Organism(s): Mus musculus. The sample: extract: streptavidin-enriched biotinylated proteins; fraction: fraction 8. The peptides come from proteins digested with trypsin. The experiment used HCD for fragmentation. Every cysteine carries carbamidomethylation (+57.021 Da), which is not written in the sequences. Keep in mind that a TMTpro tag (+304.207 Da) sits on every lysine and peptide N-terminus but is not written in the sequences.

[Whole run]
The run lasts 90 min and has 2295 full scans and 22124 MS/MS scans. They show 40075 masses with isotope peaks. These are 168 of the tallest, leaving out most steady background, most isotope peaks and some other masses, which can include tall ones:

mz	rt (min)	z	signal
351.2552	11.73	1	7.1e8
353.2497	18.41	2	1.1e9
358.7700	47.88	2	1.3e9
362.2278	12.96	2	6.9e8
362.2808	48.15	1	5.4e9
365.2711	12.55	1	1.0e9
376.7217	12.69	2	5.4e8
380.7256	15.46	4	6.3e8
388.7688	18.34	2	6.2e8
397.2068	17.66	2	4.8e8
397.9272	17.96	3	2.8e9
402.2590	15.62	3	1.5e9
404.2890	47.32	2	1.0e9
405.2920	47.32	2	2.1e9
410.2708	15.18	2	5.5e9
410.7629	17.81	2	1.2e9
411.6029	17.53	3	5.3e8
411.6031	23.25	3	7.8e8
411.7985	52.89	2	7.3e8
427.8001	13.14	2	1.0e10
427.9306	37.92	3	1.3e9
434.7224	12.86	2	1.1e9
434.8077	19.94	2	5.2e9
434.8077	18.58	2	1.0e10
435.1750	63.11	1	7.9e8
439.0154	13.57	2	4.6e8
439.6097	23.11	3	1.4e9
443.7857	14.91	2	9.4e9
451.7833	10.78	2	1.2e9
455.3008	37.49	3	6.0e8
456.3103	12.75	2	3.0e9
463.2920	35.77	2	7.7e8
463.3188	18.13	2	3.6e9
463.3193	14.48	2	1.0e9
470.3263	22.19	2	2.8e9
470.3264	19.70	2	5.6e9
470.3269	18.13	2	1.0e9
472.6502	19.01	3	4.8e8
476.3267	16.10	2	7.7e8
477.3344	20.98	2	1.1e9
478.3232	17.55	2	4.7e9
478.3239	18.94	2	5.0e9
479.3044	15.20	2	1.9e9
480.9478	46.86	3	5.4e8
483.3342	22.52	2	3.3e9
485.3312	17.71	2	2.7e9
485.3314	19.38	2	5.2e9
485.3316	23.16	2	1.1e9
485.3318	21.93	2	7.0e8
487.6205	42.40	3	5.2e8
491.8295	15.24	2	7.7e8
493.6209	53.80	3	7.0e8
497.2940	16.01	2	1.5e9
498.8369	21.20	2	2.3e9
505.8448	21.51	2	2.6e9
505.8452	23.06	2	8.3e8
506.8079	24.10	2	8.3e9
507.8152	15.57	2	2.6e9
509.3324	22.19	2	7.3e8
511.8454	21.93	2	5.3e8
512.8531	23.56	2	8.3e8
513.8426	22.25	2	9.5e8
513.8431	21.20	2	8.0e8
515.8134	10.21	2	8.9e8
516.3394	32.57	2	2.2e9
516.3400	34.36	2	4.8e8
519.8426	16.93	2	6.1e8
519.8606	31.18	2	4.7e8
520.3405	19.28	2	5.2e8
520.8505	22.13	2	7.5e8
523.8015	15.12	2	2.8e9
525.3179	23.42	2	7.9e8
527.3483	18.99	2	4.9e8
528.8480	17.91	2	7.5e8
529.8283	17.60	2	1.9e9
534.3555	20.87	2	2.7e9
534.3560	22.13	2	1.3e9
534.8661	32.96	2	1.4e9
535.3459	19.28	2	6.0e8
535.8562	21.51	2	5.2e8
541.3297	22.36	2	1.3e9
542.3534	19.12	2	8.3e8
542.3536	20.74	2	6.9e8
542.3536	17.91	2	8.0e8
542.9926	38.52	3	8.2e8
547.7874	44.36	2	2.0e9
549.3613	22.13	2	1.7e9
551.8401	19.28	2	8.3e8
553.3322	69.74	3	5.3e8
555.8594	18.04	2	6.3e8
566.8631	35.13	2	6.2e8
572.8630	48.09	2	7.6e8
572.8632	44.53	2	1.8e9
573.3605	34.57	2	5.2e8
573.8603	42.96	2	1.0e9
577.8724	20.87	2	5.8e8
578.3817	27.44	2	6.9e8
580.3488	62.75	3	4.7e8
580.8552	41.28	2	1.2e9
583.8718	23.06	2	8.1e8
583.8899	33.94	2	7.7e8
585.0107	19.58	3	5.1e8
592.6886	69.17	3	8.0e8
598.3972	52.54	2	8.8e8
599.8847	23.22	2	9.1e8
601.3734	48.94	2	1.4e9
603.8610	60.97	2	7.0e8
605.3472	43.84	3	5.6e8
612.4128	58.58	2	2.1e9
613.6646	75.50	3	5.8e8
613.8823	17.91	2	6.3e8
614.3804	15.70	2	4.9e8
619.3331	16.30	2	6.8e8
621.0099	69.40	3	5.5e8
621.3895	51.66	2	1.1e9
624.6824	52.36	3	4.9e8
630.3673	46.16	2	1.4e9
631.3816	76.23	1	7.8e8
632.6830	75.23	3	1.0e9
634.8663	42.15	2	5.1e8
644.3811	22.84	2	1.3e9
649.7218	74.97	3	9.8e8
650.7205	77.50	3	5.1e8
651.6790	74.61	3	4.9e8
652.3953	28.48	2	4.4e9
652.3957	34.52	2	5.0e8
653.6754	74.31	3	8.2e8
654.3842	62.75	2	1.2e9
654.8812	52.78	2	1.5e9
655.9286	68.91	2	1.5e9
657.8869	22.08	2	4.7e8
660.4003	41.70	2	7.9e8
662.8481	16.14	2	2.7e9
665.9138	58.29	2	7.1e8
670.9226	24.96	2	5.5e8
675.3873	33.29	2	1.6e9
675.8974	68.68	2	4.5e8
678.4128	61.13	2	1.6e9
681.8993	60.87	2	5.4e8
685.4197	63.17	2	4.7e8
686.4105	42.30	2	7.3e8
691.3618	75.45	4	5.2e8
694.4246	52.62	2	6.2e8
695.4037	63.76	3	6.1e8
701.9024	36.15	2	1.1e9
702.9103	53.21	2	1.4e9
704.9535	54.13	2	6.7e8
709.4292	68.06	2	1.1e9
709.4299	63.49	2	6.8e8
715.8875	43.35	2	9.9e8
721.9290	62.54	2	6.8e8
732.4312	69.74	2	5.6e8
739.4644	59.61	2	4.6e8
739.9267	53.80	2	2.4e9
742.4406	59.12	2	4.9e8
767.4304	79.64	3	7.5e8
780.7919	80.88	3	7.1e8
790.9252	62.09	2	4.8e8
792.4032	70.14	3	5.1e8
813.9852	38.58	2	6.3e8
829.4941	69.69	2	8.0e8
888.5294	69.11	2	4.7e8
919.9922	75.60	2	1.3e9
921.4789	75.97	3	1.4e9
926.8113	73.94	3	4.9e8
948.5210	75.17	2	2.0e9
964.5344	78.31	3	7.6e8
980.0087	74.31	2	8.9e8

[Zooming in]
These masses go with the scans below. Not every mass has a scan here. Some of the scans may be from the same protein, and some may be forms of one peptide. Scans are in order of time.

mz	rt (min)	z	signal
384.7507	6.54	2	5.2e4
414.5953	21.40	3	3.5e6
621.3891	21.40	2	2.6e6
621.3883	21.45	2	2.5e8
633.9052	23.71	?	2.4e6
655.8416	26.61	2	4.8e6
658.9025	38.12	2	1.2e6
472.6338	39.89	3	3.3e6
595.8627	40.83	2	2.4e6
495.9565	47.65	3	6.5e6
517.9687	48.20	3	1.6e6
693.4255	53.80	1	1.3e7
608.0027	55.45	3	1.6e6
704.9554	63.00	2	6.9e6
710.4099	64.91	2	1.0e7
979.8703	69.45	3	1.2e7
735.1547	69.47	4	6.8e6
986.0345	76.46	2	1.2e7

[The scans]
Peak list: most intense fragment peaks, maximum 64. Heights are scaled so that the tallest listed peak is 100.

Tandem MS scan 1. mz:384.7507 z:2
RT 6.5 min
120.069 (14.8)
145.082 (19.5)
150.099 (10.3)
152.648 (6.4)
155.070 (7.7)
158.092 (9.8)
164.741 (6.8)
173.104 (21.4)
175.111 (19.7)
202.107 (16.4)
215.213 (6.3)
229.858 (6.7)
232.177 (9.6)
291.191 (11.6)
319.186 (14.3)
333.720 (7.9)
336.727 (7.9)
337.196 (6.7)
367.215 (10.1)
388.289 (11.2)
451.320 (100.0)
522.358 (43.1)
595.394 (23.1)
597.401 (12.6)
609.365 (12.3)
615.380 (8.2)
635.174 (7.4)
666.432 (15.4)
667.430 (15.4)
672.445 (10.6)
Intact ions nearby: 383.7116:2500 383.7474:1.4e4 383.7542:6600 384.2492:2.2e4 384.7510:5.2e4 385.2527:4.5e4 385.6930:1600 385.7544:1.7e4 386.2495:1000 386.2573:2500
Matched peaks: no ion series assigned
Peptide call: unknown

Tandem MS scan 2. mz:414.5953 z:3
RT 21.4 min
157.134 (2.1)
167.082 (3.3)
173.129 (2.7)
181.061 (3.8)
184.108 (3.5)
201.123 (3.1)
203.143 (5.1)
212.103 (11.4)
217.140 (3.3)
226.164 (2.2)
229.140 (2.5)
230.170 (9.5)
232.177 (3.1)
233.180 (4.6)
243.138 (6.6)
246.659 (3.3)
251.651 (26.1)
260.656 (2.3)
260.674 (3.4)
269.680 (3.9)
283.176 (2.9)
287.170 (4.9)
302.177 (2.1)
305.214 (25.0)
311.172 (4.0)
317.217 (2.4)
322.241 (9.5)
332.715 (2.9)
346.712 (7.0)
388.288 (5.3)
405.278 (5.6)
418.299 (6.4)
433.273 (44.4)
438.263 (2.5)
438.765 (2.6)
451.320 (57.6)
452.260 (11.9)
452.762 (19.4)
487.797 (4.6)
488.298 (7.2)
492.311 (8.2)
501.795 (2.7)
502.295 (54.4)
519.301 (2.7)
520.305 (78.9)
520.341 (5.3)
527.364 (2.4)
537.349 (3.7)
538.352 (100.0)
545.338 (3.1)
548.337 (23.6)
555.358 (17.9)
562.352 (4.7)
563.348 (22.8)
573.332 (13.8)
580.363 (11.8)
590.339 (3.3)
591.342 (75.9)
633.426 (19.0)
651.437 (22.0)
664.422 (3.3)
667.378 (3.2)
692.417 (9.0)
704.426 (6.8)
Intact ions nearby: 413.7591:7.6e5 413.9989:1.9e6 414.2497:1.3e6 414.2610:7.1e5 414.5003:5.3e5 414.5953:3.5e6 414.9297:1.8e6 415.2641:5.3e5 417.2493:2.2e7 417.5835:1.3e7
Matched peaks: 538.352 [y2], 520.305 [b3], 591.342 [b4], 451.320 [y1], 502.295 [b3-18], 433.273 [b2], 305.214 [cleaved tag], 563.348 [a4], 651.437 [y3], 633.426 [y3-18], 573.332 [b4-18], 492.311 [a3], 704.426 [b5], 405.278 [a2], 520.341 [y2-18], 269.680 [y2^2+], 260.674 [y2-18^2+], 201.123 [int IS], 173.129 [int IS-28], 317.217 [y3-18^2+], 226.164 [y1^2+]
Peptide call: AGSAISK
Conf.: very likely
Protein: Endonuclease 8-like 3 (Neil3, Q8K203)

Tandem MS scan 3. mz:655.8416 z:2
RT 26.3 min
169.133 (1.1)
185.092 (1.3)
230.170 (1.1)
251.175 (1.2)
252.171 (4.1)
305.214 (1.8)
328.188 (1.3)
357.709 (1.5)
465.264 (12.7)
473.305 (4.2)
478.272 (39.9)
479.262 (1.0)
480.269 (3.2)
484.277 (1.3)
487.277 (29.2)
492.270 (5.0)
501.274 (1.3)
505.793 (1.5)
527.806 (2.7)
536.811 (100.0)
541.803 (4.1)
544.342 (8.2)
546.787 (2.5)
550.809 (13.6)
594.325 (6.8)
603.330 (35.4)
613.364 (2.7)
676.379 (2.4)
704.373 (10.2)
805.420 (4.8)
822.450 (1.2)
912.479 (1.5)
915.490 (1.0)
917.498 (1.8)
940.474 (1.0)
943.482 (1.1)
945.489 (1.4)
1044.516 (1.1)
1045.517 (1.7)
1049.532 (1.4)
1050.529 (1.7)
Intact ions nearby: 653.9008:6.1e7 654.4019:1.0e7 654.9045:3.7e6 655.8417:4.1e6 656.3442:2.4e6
Matched peaks: no ion series assigned
Peptide call: no confident match

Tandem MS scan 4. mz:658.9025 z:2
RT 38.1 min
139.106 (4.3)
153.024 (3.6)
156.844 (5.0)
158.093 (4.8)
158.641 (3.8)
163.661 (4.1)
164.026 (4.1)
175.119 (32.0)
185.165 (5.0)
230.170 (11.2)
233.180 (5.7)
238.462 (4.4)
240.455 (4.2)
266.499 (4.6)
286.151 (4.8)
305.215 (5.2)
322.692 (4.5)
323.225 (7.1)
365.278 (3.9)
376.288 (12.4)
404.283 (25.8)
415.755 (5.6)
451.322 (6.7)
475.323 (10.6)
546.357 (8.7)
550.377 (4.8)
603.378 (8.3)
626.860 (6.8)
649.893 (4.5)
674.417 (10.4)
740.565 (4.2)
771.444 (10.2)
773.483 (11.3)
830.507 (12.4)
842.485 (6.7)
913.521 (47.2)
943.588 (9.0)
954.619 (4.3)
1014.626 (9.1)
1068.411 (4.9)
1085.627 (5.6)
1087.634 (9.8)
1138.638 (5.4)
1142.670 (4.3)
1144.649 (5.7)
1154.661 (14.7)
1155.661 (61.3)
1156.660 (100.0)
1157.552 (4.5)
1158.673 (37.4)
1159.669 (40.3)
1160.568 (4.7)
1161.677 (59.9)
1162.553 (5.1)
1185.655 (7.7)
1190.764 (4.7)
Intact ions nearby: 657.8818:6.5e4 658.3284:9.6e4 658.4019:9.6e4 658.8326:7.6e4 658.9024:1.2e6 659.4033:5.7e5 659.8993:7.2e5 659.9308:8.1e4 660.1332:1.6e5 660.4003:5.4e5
Matched peaks: 913.521 [y10], 175.119 [y1], 404.283 [b1], 830.507 [b7], 376.288 [a1], 773.483 [b6], 475.323 [b2], 674.417 [b5], 771.444 [y8], 1014.626 [b9], 943.588 [b8], 546.357 [b3], 603.378 [b4], 842.485 [y9], 305.215 [cleaved tag], 158.093 [y1-17], 286.151 [y2-17], 649.893 [p-18^2+]
Peptide call: VAAGAVGLAQR
Conf.: near certain
Protein: Medium-chain specific acyl-CoA dehydrogenase, mitochondrial (Acadm, P45952)

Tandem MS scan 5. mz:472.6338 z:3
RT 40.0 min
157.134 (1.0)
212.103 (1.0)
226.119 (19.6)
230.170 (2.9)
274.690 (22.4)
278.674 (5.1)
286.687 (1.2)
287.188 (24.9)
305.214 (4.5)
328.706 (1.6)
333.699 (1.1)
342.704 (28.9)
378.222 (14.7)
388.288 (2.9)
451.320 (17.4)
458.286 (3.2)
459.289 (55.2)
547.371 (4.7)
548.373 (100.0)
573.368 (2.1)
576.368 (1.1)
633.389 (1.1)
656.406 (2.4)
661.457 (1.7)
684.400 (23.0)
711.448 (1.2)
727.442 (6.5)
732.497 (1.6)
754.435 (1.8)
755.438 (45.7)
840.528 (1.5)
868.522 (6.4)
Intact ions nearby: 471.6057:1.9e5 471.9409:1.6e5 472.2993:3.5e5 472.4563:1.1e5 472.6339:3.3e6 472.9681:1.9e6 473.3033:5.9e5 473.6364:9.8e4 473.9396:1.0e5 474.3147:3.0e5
Matched peaks: 548.373 [y2], 459.289 [b2], 755.438 [b5], 684.400 [b4], 274.690 [y2^2+], 226.119 [int PQ], 451.320 [y1], 727.442 [a5], 868.522 [b6], 305.214 [cleaved tag], 656.406 [a4], 661.457 [y3], 732.497 [y4], 840.528 [a6]
Peptide call: PGPQALPK
Conf.: very likely

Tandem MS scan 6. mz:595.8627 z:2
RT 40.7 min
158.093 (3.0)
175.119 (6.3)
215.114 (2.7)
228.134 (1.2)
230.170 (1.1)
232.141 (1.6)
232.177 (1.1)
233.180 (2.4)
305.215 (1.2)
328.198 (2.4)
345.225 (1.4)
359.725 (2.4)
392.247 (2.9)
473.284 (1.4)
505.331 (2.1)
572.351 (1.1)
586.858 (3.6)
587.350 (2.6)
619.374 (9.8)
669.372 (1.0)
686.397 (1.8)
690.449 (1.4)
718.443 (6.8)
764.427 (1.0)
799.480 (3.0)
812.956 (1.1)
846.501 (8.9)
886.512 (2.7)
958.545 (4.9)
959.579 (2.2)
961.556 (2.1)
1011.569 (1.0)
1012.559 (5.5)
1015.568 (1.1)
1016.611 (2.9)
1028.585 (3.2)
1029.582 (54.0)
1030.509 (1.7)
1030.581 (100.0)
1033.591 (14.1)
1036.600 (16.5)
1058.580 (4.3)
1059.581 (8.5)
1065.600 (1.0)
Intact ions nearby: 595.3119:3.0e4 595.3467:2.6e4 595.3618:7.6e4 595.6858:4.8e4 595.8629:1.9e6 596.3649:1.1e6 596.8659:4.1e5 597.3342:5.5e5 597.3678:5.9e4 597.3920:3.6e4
Matched peaks: 619.374 [b3], 846.501 [b5], 718.443 [b4], 175.119 [y1], 586.858 [p-18^2+], 799.480 [y7], 158.093 [y1-17], 1016.611 [b7], 392.247 [b1], 215.114 [y2-17], 587.350 [p-17^2+], 328.198 [y3-17], 959.579 [b6], 505.331 [b2], 686.397 [y6], 232.141 [y2], 690.449 [a4], 473.284 [y4], 345.225 [y3], 305.215 [cleaved tag], 572.351 [y5], 669.372 [y6-17]
Peptide call: SLNVQLGR
Conf.: near certain
Protein: Mitogen-activated protein kinase kinase kinase 5 (Map3k5, O35099)

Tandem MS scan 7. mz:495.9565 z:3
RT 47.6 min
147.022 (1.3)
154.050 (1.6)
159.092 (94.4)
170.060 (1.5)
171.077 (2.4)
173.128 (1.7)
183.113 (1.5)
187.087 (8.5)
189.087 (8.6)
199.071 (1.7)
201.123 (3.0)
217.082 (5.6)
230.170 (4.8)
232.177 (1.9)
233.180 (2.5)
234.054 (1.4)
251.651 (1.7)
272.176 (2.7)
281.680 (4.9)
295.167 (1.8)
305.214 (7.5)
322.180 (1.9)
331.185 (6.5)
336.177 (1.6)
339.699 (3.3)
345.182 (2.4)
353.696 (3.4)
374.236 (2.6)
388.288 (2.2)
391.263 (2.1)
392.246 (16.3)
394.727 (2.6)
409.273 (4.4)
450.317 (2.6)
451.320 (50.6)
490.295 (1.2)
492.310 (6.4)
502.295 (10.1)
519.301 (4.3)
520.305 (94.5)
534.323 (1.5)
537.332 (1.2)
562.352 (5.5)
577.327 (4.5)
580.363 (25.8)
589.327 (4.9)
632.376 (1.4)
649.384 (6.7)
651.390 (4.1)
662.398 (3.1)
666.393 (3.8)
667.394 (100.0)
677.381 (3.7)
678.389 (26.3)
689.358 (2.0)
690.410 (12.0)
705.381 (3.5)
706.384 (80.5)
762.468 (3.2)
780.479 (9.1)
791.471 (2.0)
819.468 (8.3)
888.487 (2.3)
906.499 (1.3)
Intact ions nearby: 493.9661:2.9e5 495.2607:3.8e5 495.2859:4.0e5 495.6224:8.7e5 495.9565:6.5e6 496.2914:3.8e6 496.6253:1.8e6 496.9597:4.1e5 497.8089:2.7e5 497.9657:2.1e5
Matched peaks: 667.394 [y3], 520.305 [b2], 159.092 [imm(W)], 706.384 [b3], 451.320 [y1], 678.389 [a3], 580.363 [y2], 392.246 [b1], 502.295 [b2-18], 780.479 [y4], 189.087 [int SE-28], 819.468 [b4], 305.214 [cleaved tag], 649.384 [y3-18], 492.310 [a2], 217.082 [int SE], 562.352 [y2-18], 281.680 [y2-18^2+], 762.468 [y4-18], 201.123 [int LS], 888.487 [b5-18], 791.471 [a4], 689.358 [b3-17], 173.128 [int LS-28], 199.071 [int SE-18], 183.113 [int LS-18], 906.499 [b5]
Peptide call: SQWLSEK
Conf.: near certain
Protein: Glutathione S-transferase Mu 3 (Gstm3, P19639) (or a close relative)

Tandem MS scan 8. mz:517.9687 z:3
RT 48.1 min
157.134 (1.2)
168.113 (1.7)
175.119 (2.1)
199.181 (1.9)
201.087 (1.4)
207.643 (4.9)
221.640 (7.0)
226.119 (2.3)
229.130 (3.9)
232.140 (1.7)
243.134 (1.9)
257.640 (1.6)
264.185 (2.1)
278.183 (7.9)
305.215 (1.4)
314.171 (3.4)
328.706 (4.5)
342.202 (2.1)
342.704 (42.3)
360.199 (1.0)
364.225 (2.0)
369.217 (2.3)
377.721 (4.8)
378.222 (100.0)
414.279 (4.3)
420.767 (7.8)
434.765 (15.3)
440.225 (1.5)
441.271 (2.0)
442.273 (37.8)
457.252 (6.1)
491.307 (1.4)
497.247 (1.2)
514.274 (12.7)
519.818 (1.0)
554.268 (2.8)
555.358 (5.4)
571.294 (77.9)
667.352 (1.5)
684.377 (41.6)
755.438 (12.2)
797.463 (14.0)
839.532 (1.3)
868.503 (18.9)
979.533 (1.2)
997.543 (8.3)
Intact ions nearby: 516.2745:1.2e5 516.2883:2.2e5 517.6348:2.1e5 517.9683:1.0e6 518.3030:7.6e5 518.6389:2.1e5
Matched peaks: 378.222 [b4^2+], 571.294 [y6], 342.704 [b3^2+], 684.377 [y7], 442.273 [b1], 868.503 [y9], 434.765 [b5^2+], 797.463 [y8], 514.274 [y5], 755.438 [b4], 997.543 [y10], 278.183 [b2^2+], 221.640 [b1^2+], 457.252 [y4], 555.358 [b2], 414.279 [a1], 229.130 [y4^2+], 314.171 [int IEA], 554.268 [y6-17], 369.217 [b4-18^2+], 226.119 [int PQ], 175.119 [y1], 243.134 [int IE], 232.140 [y2], 257.640 [y5^2+], 667.352 [y7-17], 440.225 [y4-17], 305.215 [cleaved tag], 201.087 [int EA], 491.307 [b6^2+], 979.533 [y10-18], 497.247 [y5-17], 360.199 [y3], 519.818 [b7^2+]
Peptide call: HIEALLGGPQGR
Conf.: near certain
Protein: Cysteine--tRNA ligase, cytoplasmic (Cars1, Q9ER72)

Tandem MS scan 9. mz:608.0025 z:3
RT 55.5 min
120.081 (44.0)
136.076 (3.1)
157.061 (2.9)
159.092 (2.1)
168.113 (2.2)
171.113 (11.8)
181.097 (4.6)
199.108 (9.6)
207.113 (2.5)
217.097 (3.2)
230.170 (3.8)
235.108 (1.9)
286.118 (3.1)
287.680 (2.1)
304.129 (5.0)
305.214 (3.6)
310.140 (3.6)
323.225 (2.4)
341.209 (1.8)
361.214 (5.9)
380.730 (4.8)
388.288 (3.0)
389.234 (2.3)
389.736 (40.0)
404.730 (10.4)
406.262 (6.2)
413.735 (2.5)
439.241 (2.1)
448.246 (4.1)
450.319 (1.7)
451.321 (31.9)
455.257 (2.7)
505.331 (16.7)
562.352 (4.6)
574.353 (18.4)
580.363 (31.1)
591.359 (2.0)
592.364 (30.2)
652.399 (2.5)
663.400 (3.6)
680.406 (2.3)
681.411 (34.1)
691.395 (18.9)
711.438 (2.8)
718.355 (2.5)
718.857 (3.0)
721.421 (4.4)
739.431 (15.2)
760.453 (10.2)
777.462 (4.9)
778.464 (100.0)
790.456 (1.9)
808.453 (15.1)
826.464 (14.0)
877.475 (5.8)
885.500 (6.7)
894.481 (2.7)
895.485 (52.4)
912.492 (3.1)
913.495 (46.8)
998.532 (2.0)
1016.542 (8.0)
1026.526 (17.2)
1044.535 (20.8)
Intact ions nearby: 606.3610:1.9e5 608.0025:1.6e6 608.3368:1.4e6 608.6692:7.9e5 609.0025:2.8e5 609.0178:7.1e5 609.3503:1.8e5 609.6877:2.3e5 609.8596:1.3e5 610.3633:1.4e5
Matched peaks: 778.464 [y4], 895.485 [b6-18], 913.495 [b6], 120.081 [imm(F)], 389.736 [y4^2+], 681.411 [y3], 451.321 [y1], 580.363 [y2], 592.364 [b3], 1044.535 [b7], 574.353 [b3-18], 1026.526 [b7-18], 505.331 [b2], 739.431 [b4], 808.453 [b5-18], 826.464 [b5], 171.113 [int PT-28], 760.453 [y4-18], 199.108 [int PT], 1016.542 [a7], 885.500 [a6], 406.262 [b1], 380.730 [y4-18^2+], 562.352 [y2-18], 181.097 [int PT-18], 721.421 [b4-18], 305.214 [cleaved tag], 663.400 [y3-18], 217.097 [int SF-18], 711.438 [a4], 455.257 [y5^2+], 207.113 [int SF-28], 235.108 [int SF], 341.209 [y3^2+]
Peptide call: TVSFSSMPTEK
Conf.: near certain
Protein: Inactive phospholipase C-like protein 2 (Plcl2, Q8K394)

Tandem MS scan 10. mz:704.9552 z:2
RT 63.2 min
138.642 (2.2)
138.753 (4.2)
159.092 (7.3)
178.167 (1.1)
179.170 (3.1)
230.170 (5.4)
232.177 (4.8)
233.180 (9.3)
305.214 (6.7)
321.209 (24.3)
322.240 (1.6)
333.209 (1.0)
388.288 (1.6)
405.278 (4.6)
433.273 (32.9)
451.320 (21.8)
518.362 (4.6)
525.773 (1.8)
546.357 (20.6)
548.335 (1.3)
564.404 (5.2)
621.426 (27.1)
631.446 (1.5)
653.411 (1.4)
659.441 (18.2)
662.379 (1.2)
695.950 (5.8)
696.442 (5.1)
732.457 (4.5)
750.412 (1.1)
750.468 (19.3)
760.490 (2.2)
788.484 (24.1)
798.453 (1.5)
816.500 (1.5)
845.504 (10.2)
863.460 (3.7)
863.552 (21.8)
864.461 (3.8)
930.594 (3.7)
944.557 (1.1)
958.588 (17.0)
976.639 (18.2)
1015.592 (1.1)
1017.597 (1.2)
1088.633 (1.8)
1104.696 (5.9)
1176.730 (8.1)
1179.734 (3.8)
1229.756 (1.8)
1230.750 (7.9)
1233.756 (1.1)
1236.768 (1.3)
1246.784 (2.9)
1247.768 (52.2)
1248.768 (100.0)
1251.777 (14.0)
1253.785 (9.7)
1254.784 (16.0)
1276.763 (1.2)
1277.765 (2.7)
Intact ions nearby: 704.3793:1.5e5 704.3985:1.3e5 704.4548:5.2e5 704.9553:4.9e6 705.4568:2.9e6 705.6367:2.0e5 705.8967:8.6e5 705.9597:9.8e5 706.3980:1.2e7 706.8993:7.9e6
Matched peaks: 433.273 [b1], 621.426 [y3], 788.484 [b4], 863.552 [y5], 451.320 [y1], 546.357 [b2], 750.468 [y4], 659.441 [b3], 976.639 [y6], 958.588 [b6], 845.504 [b5], 305.214 [cleaved tag], 695.950 [p-18^2+], 564.404 [y2], 696.442 [p-17^2+], 518.362 [a2], 405.278 [a1], 732.457 [y4-18], 930.594 [a6], 760.490 [a4], 631.446 [a3]
Peptide call: QILEGLK
Conf.: near certain
Protein: Mitogen-activated protein kinase kinase kinase 5 (Map3k5, O35099) (or a close relative)

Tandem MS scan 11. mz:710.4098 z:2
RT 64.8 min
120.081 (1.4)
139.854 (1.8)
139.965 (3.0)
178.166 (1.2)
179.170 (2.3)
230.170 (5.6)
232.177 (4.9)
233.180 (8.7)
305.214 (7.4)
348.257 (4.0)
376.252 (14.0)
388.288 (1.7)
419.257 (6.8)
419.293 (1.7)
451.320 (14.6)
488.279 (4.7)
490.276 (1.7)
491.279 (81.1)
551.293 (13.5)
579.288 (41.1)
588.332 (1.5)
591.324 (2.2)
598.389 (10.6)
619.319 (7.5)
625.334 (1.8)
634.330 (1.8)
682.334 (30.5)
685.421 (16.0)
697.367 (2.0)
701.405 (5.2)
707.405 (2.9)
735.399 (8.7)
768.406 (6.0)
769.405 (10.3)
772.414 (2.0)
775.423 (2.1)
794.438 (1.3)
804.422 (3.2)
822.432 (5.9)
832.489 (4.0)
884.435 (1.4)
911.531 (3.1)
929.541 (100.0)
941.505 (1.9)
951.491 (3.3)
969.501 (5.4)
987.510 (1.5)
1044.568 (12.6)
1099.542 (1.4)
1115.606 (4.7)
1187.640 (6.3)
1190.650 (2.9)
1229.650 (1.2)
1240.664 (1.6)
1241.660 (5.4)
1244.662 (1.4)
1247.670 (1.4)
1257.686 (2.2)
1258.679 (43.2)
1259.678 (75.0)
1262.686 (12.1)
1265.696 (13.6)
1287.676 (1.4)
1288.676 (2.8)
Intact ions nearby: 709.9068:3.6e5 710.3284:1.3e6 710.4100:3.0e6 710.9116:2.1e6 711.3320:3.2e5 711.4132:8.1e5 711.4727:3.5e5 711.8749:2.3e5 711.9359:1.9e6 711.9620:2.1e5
Matched peaks: 929.541 [y5], 491.279 [b2], 685.421 [y3], 451.320 [y1], 376.252 [b1], 1044.568 [y6], 598.389 [y2], 735.399 [b4], 305.214 [cleaved tag], 822.432 [b5], 969.501 [b6], 701.405 [p-18^2+], 348.257 [a1], 832.489 [y4], 951.491 [b6-18], 804.422 [b5-18], 911.531 [y5-18], 707.405 [a4], 941.505 [a6], 588.332 [b3], 120.081 [imm(F)], 794.438 [a5]
Peptide call: ADPFSFK
Conf.: near certain
Protein: Mitogen-activated protein kinase kinase kinase 5 (Map3k5, O35099)

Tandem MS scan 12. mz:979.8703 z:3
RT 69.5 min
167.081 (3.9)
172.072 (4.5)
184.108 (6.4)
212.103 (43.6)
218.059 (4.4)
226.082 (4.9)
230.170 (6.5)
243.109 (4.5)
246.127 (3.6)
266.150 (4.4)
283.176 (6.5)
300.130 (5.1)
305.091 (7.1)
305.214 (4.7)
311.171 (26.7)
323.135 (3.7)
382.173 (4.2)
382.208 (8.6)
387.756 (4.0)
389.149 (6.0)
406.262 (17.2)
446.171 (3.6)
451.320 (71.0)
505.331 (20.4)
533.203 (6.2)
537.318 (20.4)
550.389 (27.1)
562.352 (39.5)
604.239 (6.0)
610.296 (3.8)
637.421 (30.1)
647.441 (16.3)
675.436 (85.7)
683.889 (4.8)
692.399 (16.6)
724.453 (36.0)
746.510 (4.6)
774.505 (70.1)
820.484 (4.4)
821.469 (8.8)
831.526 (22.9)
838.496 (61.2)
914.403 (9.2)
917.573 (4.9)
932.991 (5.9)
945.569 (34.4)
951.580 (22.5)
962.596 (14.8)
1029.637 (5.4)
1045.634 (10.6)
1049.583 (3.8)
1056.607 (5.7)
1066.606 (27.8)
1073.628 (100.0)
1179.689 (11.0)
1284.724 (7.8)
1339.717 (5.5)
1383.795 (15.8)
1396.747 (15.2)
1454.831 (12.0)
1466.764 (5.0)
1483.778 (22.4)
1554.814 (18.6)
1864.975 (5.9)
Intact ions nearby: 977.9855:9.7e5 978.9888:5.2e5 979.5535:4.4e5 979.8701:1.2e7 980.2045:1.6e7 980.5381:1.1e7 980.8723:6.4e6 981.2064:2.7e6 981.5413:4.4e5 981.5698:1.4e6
Matched peaks: 1073.628 [b8], 675.436 [b4], 451.320 [y1], 774.505 [b5], 838.496 [y5], 212.103 [int PN], 562.352 [b3], 724.453 [y4], 945.569 [b7], 637.421 [y3], 1066.606 [y7], 550.389 [y2], 311.171 [int PNV], 831.526 [b6], 951.580 [y6], 1483.778 [y11], 505.331 [b2], 1554.814 [y12], 406.262 [b1], 647.441 [a4], 1383.795 [b11], 1396.747 [y10], 1454.831 [b12], 1179.689 [y8], 1045.634 [a8], 821.469 [y5-17], 382.208 [int PNVA], 1284.724 [b10], 305.091 [int SGC], 184.108 [int PN-28], 389.149 [int CLD], 932.991 [y15^2+], 1864.975 [y15], 1056.607 [b8-17], 1339.717 [y9], 300.130 [int GNQ], 917.573 [a7], 305.214 [cleaved tag], 746.510 [a5], 243.109 [int NQ], 172.072 [int GN], 218.059 [int GC], 820.484 [y5-18], 1049.583 [y7-17], 446.171 [int GCLD]
Peptide call: TVGIVGNQPNVASGCLDINSSVK
Conf.: near certain
Protein: Propionyl-CoA carboxylase beta chain, mitochondrial (Pccb, Q99MN9)

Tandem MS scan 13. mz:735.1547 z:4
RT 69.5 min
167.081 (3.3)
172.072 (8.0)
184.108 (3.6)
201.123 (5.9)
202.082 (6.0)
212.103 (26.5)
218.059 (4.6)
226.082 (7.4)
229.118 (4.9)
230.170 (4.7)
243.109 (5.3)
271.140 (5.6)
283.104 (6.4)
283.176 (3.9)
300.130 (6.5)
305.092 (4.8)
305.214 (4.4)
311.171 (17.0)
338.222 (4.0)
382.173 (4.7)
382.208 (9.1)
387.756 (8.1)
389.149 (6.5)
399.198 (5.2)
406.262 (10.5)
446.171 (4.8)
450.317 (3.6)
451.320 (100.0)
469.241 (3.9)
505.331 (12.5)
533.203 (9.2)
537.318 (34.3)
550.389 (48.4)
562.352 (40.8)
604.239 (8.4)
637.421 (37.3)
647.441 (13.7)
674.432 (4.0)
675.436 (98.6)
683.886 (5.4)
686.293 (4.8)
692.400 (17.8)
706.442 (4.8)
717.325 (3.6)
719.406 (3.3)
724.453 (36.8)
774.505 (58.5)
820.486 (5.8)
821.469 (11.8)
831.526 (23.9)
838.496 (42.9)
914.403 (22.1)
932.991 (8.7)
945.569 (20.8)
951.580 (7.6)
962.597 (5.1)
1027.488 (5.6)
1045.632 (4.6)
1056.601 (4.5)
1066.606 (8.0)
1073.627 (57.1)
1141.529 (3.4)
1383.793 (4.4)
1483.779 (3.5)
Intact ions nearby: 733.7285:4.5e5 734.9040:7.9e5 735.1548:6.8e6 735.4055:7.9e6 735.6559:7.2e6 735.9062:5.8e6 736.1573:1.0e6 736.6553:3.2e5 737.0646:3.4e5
The same neutral mass as scan 12, at another charge and at about the same time. Shared peaks include that scan's y2, y3, y4, y5, y6, y7, y11 and y15^2+.
Matched peaks: 451.320 [y1], 675.436 [b4], 774.505 [b5], 1073.627 [b8], 550.389 [y2], 838.496 [y5], 562.352 [b3], 637.421 [y3], 724.453 [y4], 212.103 [int PN], 831.526 [b6], 945.569 [b7], 311.171 [int PNV], 647.441 [a4], 505.331 [b2], 821.469 [y5-17], 406.262 [b1], 382.208 [int PNVA], 932.991 [y15^2+], 1066.606 [y7], 172.072 [int GN], 951.580 [y6], 389.149 [int CLD], 300.130 [int GNQ], 202.082 [int NS], 201.123 [int LD-28], 820.486 [y5-18], 271.140 [int VGN], 243.109 [int NQ], 399.198 [int VGNQ], 229.118 [int LD], 446.171 [int GCLD], 706.442 [y4-18], 305.092 [int SGC], 1045.632 [a8], 218.059 [int GC], 1056.601 [b8-17], 1383.793 [b11], 305.214 [cleaved tag], 469.241 [int PNVAS], 184.108 [int PN-28], 1483.779 [y11]
Peptide call: TVGIVGNQPNVASGCLDINSSVK
Conf.: near certain
Protein: Propionyl-CoA carboxylase beta chain, mitochondrial (Pccb, Q99MN9)

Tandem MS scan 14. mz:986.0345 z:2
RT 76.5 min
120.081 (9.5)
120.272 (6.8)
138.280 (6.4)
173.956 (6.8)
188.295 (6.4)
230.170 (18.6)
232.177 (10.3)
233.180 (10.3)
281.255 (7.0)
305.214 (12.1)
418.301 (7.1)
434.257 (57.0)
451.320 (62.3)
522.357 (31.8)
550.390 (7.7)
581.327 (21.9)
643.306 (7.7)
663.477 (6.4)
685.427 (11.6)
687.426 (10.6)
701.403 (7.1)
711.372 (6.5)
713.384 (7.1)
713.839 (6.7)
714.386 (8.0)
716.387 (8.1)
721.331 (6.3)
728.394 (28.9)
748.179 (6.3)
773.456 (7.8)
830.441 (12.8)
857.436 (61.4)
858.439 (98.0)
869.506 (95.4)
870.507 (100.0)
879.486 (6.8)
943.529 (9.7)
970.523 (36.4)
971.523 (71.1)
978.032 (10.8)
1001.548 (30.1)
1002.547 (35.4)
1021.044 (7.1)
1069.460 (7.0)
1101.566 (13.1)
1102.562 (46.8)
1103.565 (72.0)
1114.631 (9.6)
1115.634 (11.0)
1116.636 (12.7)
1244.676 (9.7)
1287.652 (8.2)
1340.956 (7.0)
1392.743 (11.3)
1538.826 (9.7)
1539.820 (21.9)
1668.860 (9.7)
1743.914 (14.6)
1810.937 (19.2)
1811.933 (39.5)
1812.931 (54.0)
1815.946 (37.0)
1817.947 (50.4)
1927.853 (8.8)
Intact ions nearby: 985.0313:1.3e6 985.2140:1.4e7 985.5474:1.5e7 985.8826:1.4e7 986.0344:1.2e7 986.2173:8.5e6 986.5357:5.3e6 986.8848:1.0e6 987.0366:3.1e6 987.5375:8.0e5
Matched peaks: 870.507 [y5 M+1], 858.439 [b4 M+1], 869.506 [y5], 971.523 [b5 M+1], 451.320 [y1], 857.436 [b4], 434.257 [b1], 1102.562 [b6 M+1], 970.523 [b5], 522.357 [y2], 728.394 [b3], 581.327 [b2], 1101.566 [b6], 305.214 [cleaved tag], 685.427 [y3], 120.081 [imm(F)]
Peptide call: EFFEIMPSYAK at M+1
Conf.: near certain
Protein: Propionyl-CoA carboxylase beta chain, mitochondrial (Pccb, Q99MN9)

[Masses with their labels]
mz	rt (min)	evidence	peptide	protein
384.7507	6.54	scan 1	unknown	-
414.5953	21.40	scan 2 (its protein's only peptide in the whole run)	AGSAISK	Neil3 (rests on one peptide)
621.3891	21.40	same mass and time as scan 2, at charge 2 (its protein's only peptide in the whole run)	AGSAISK	Neil3 (rests on one peptide)
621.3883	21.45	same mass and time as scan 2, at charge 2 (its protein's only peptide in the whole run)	AGSAISK	Neil3 (rests on one peptide)
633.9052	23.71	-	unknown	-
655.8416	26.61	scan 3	unknown	-
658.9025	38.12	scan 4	VAAGAVGLAQR	Acadm
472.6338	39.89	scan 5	PGPQALPK	-
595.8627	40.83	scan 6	SLNVQLGR	Map3k5
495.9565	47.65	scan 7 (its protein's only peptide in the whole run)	SQWLSEK	Gstm3 (or a close relative) (rests on one peptide)
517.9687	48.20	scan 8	HIEALLGGPQGR	Cars1
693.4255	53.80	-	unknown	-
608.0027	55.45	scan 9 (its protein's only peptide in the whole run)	TVSFSSMPTEK	Plcl2 (rests on one peptide)
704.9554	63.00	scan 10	QILEGLK	Map3k5 (or a close relative)
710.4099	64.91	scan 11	ADPFSFK	Map3k5
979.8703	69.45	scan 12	TVGIVGNQPNVASGCLDINSSVK	Pccb
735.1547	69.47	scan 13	TVGIVGNQPNVASGCLDINSSVK	Pccb
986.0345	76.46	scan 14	EFFEIMPSYAK at M+1	Pccb

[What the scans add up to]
- Scans 6, 10 and 11: 3 peptides of Mitogen-activated protein kinase kinase kinase 5 (Map3k5, O35099). These scans cover residues 793-799, 1000-1006 and 1247-1254 of its 1380 residues. 1 of the peptides could also come from a close relative.
- Scans 12, 13 and 14: 2 peptides of Propionyl-CoA carboxylase beta chain, mitochondrial (Pccb, Q99MN9). These scans cover residues 330-340 and 353-375 of its 541 residues.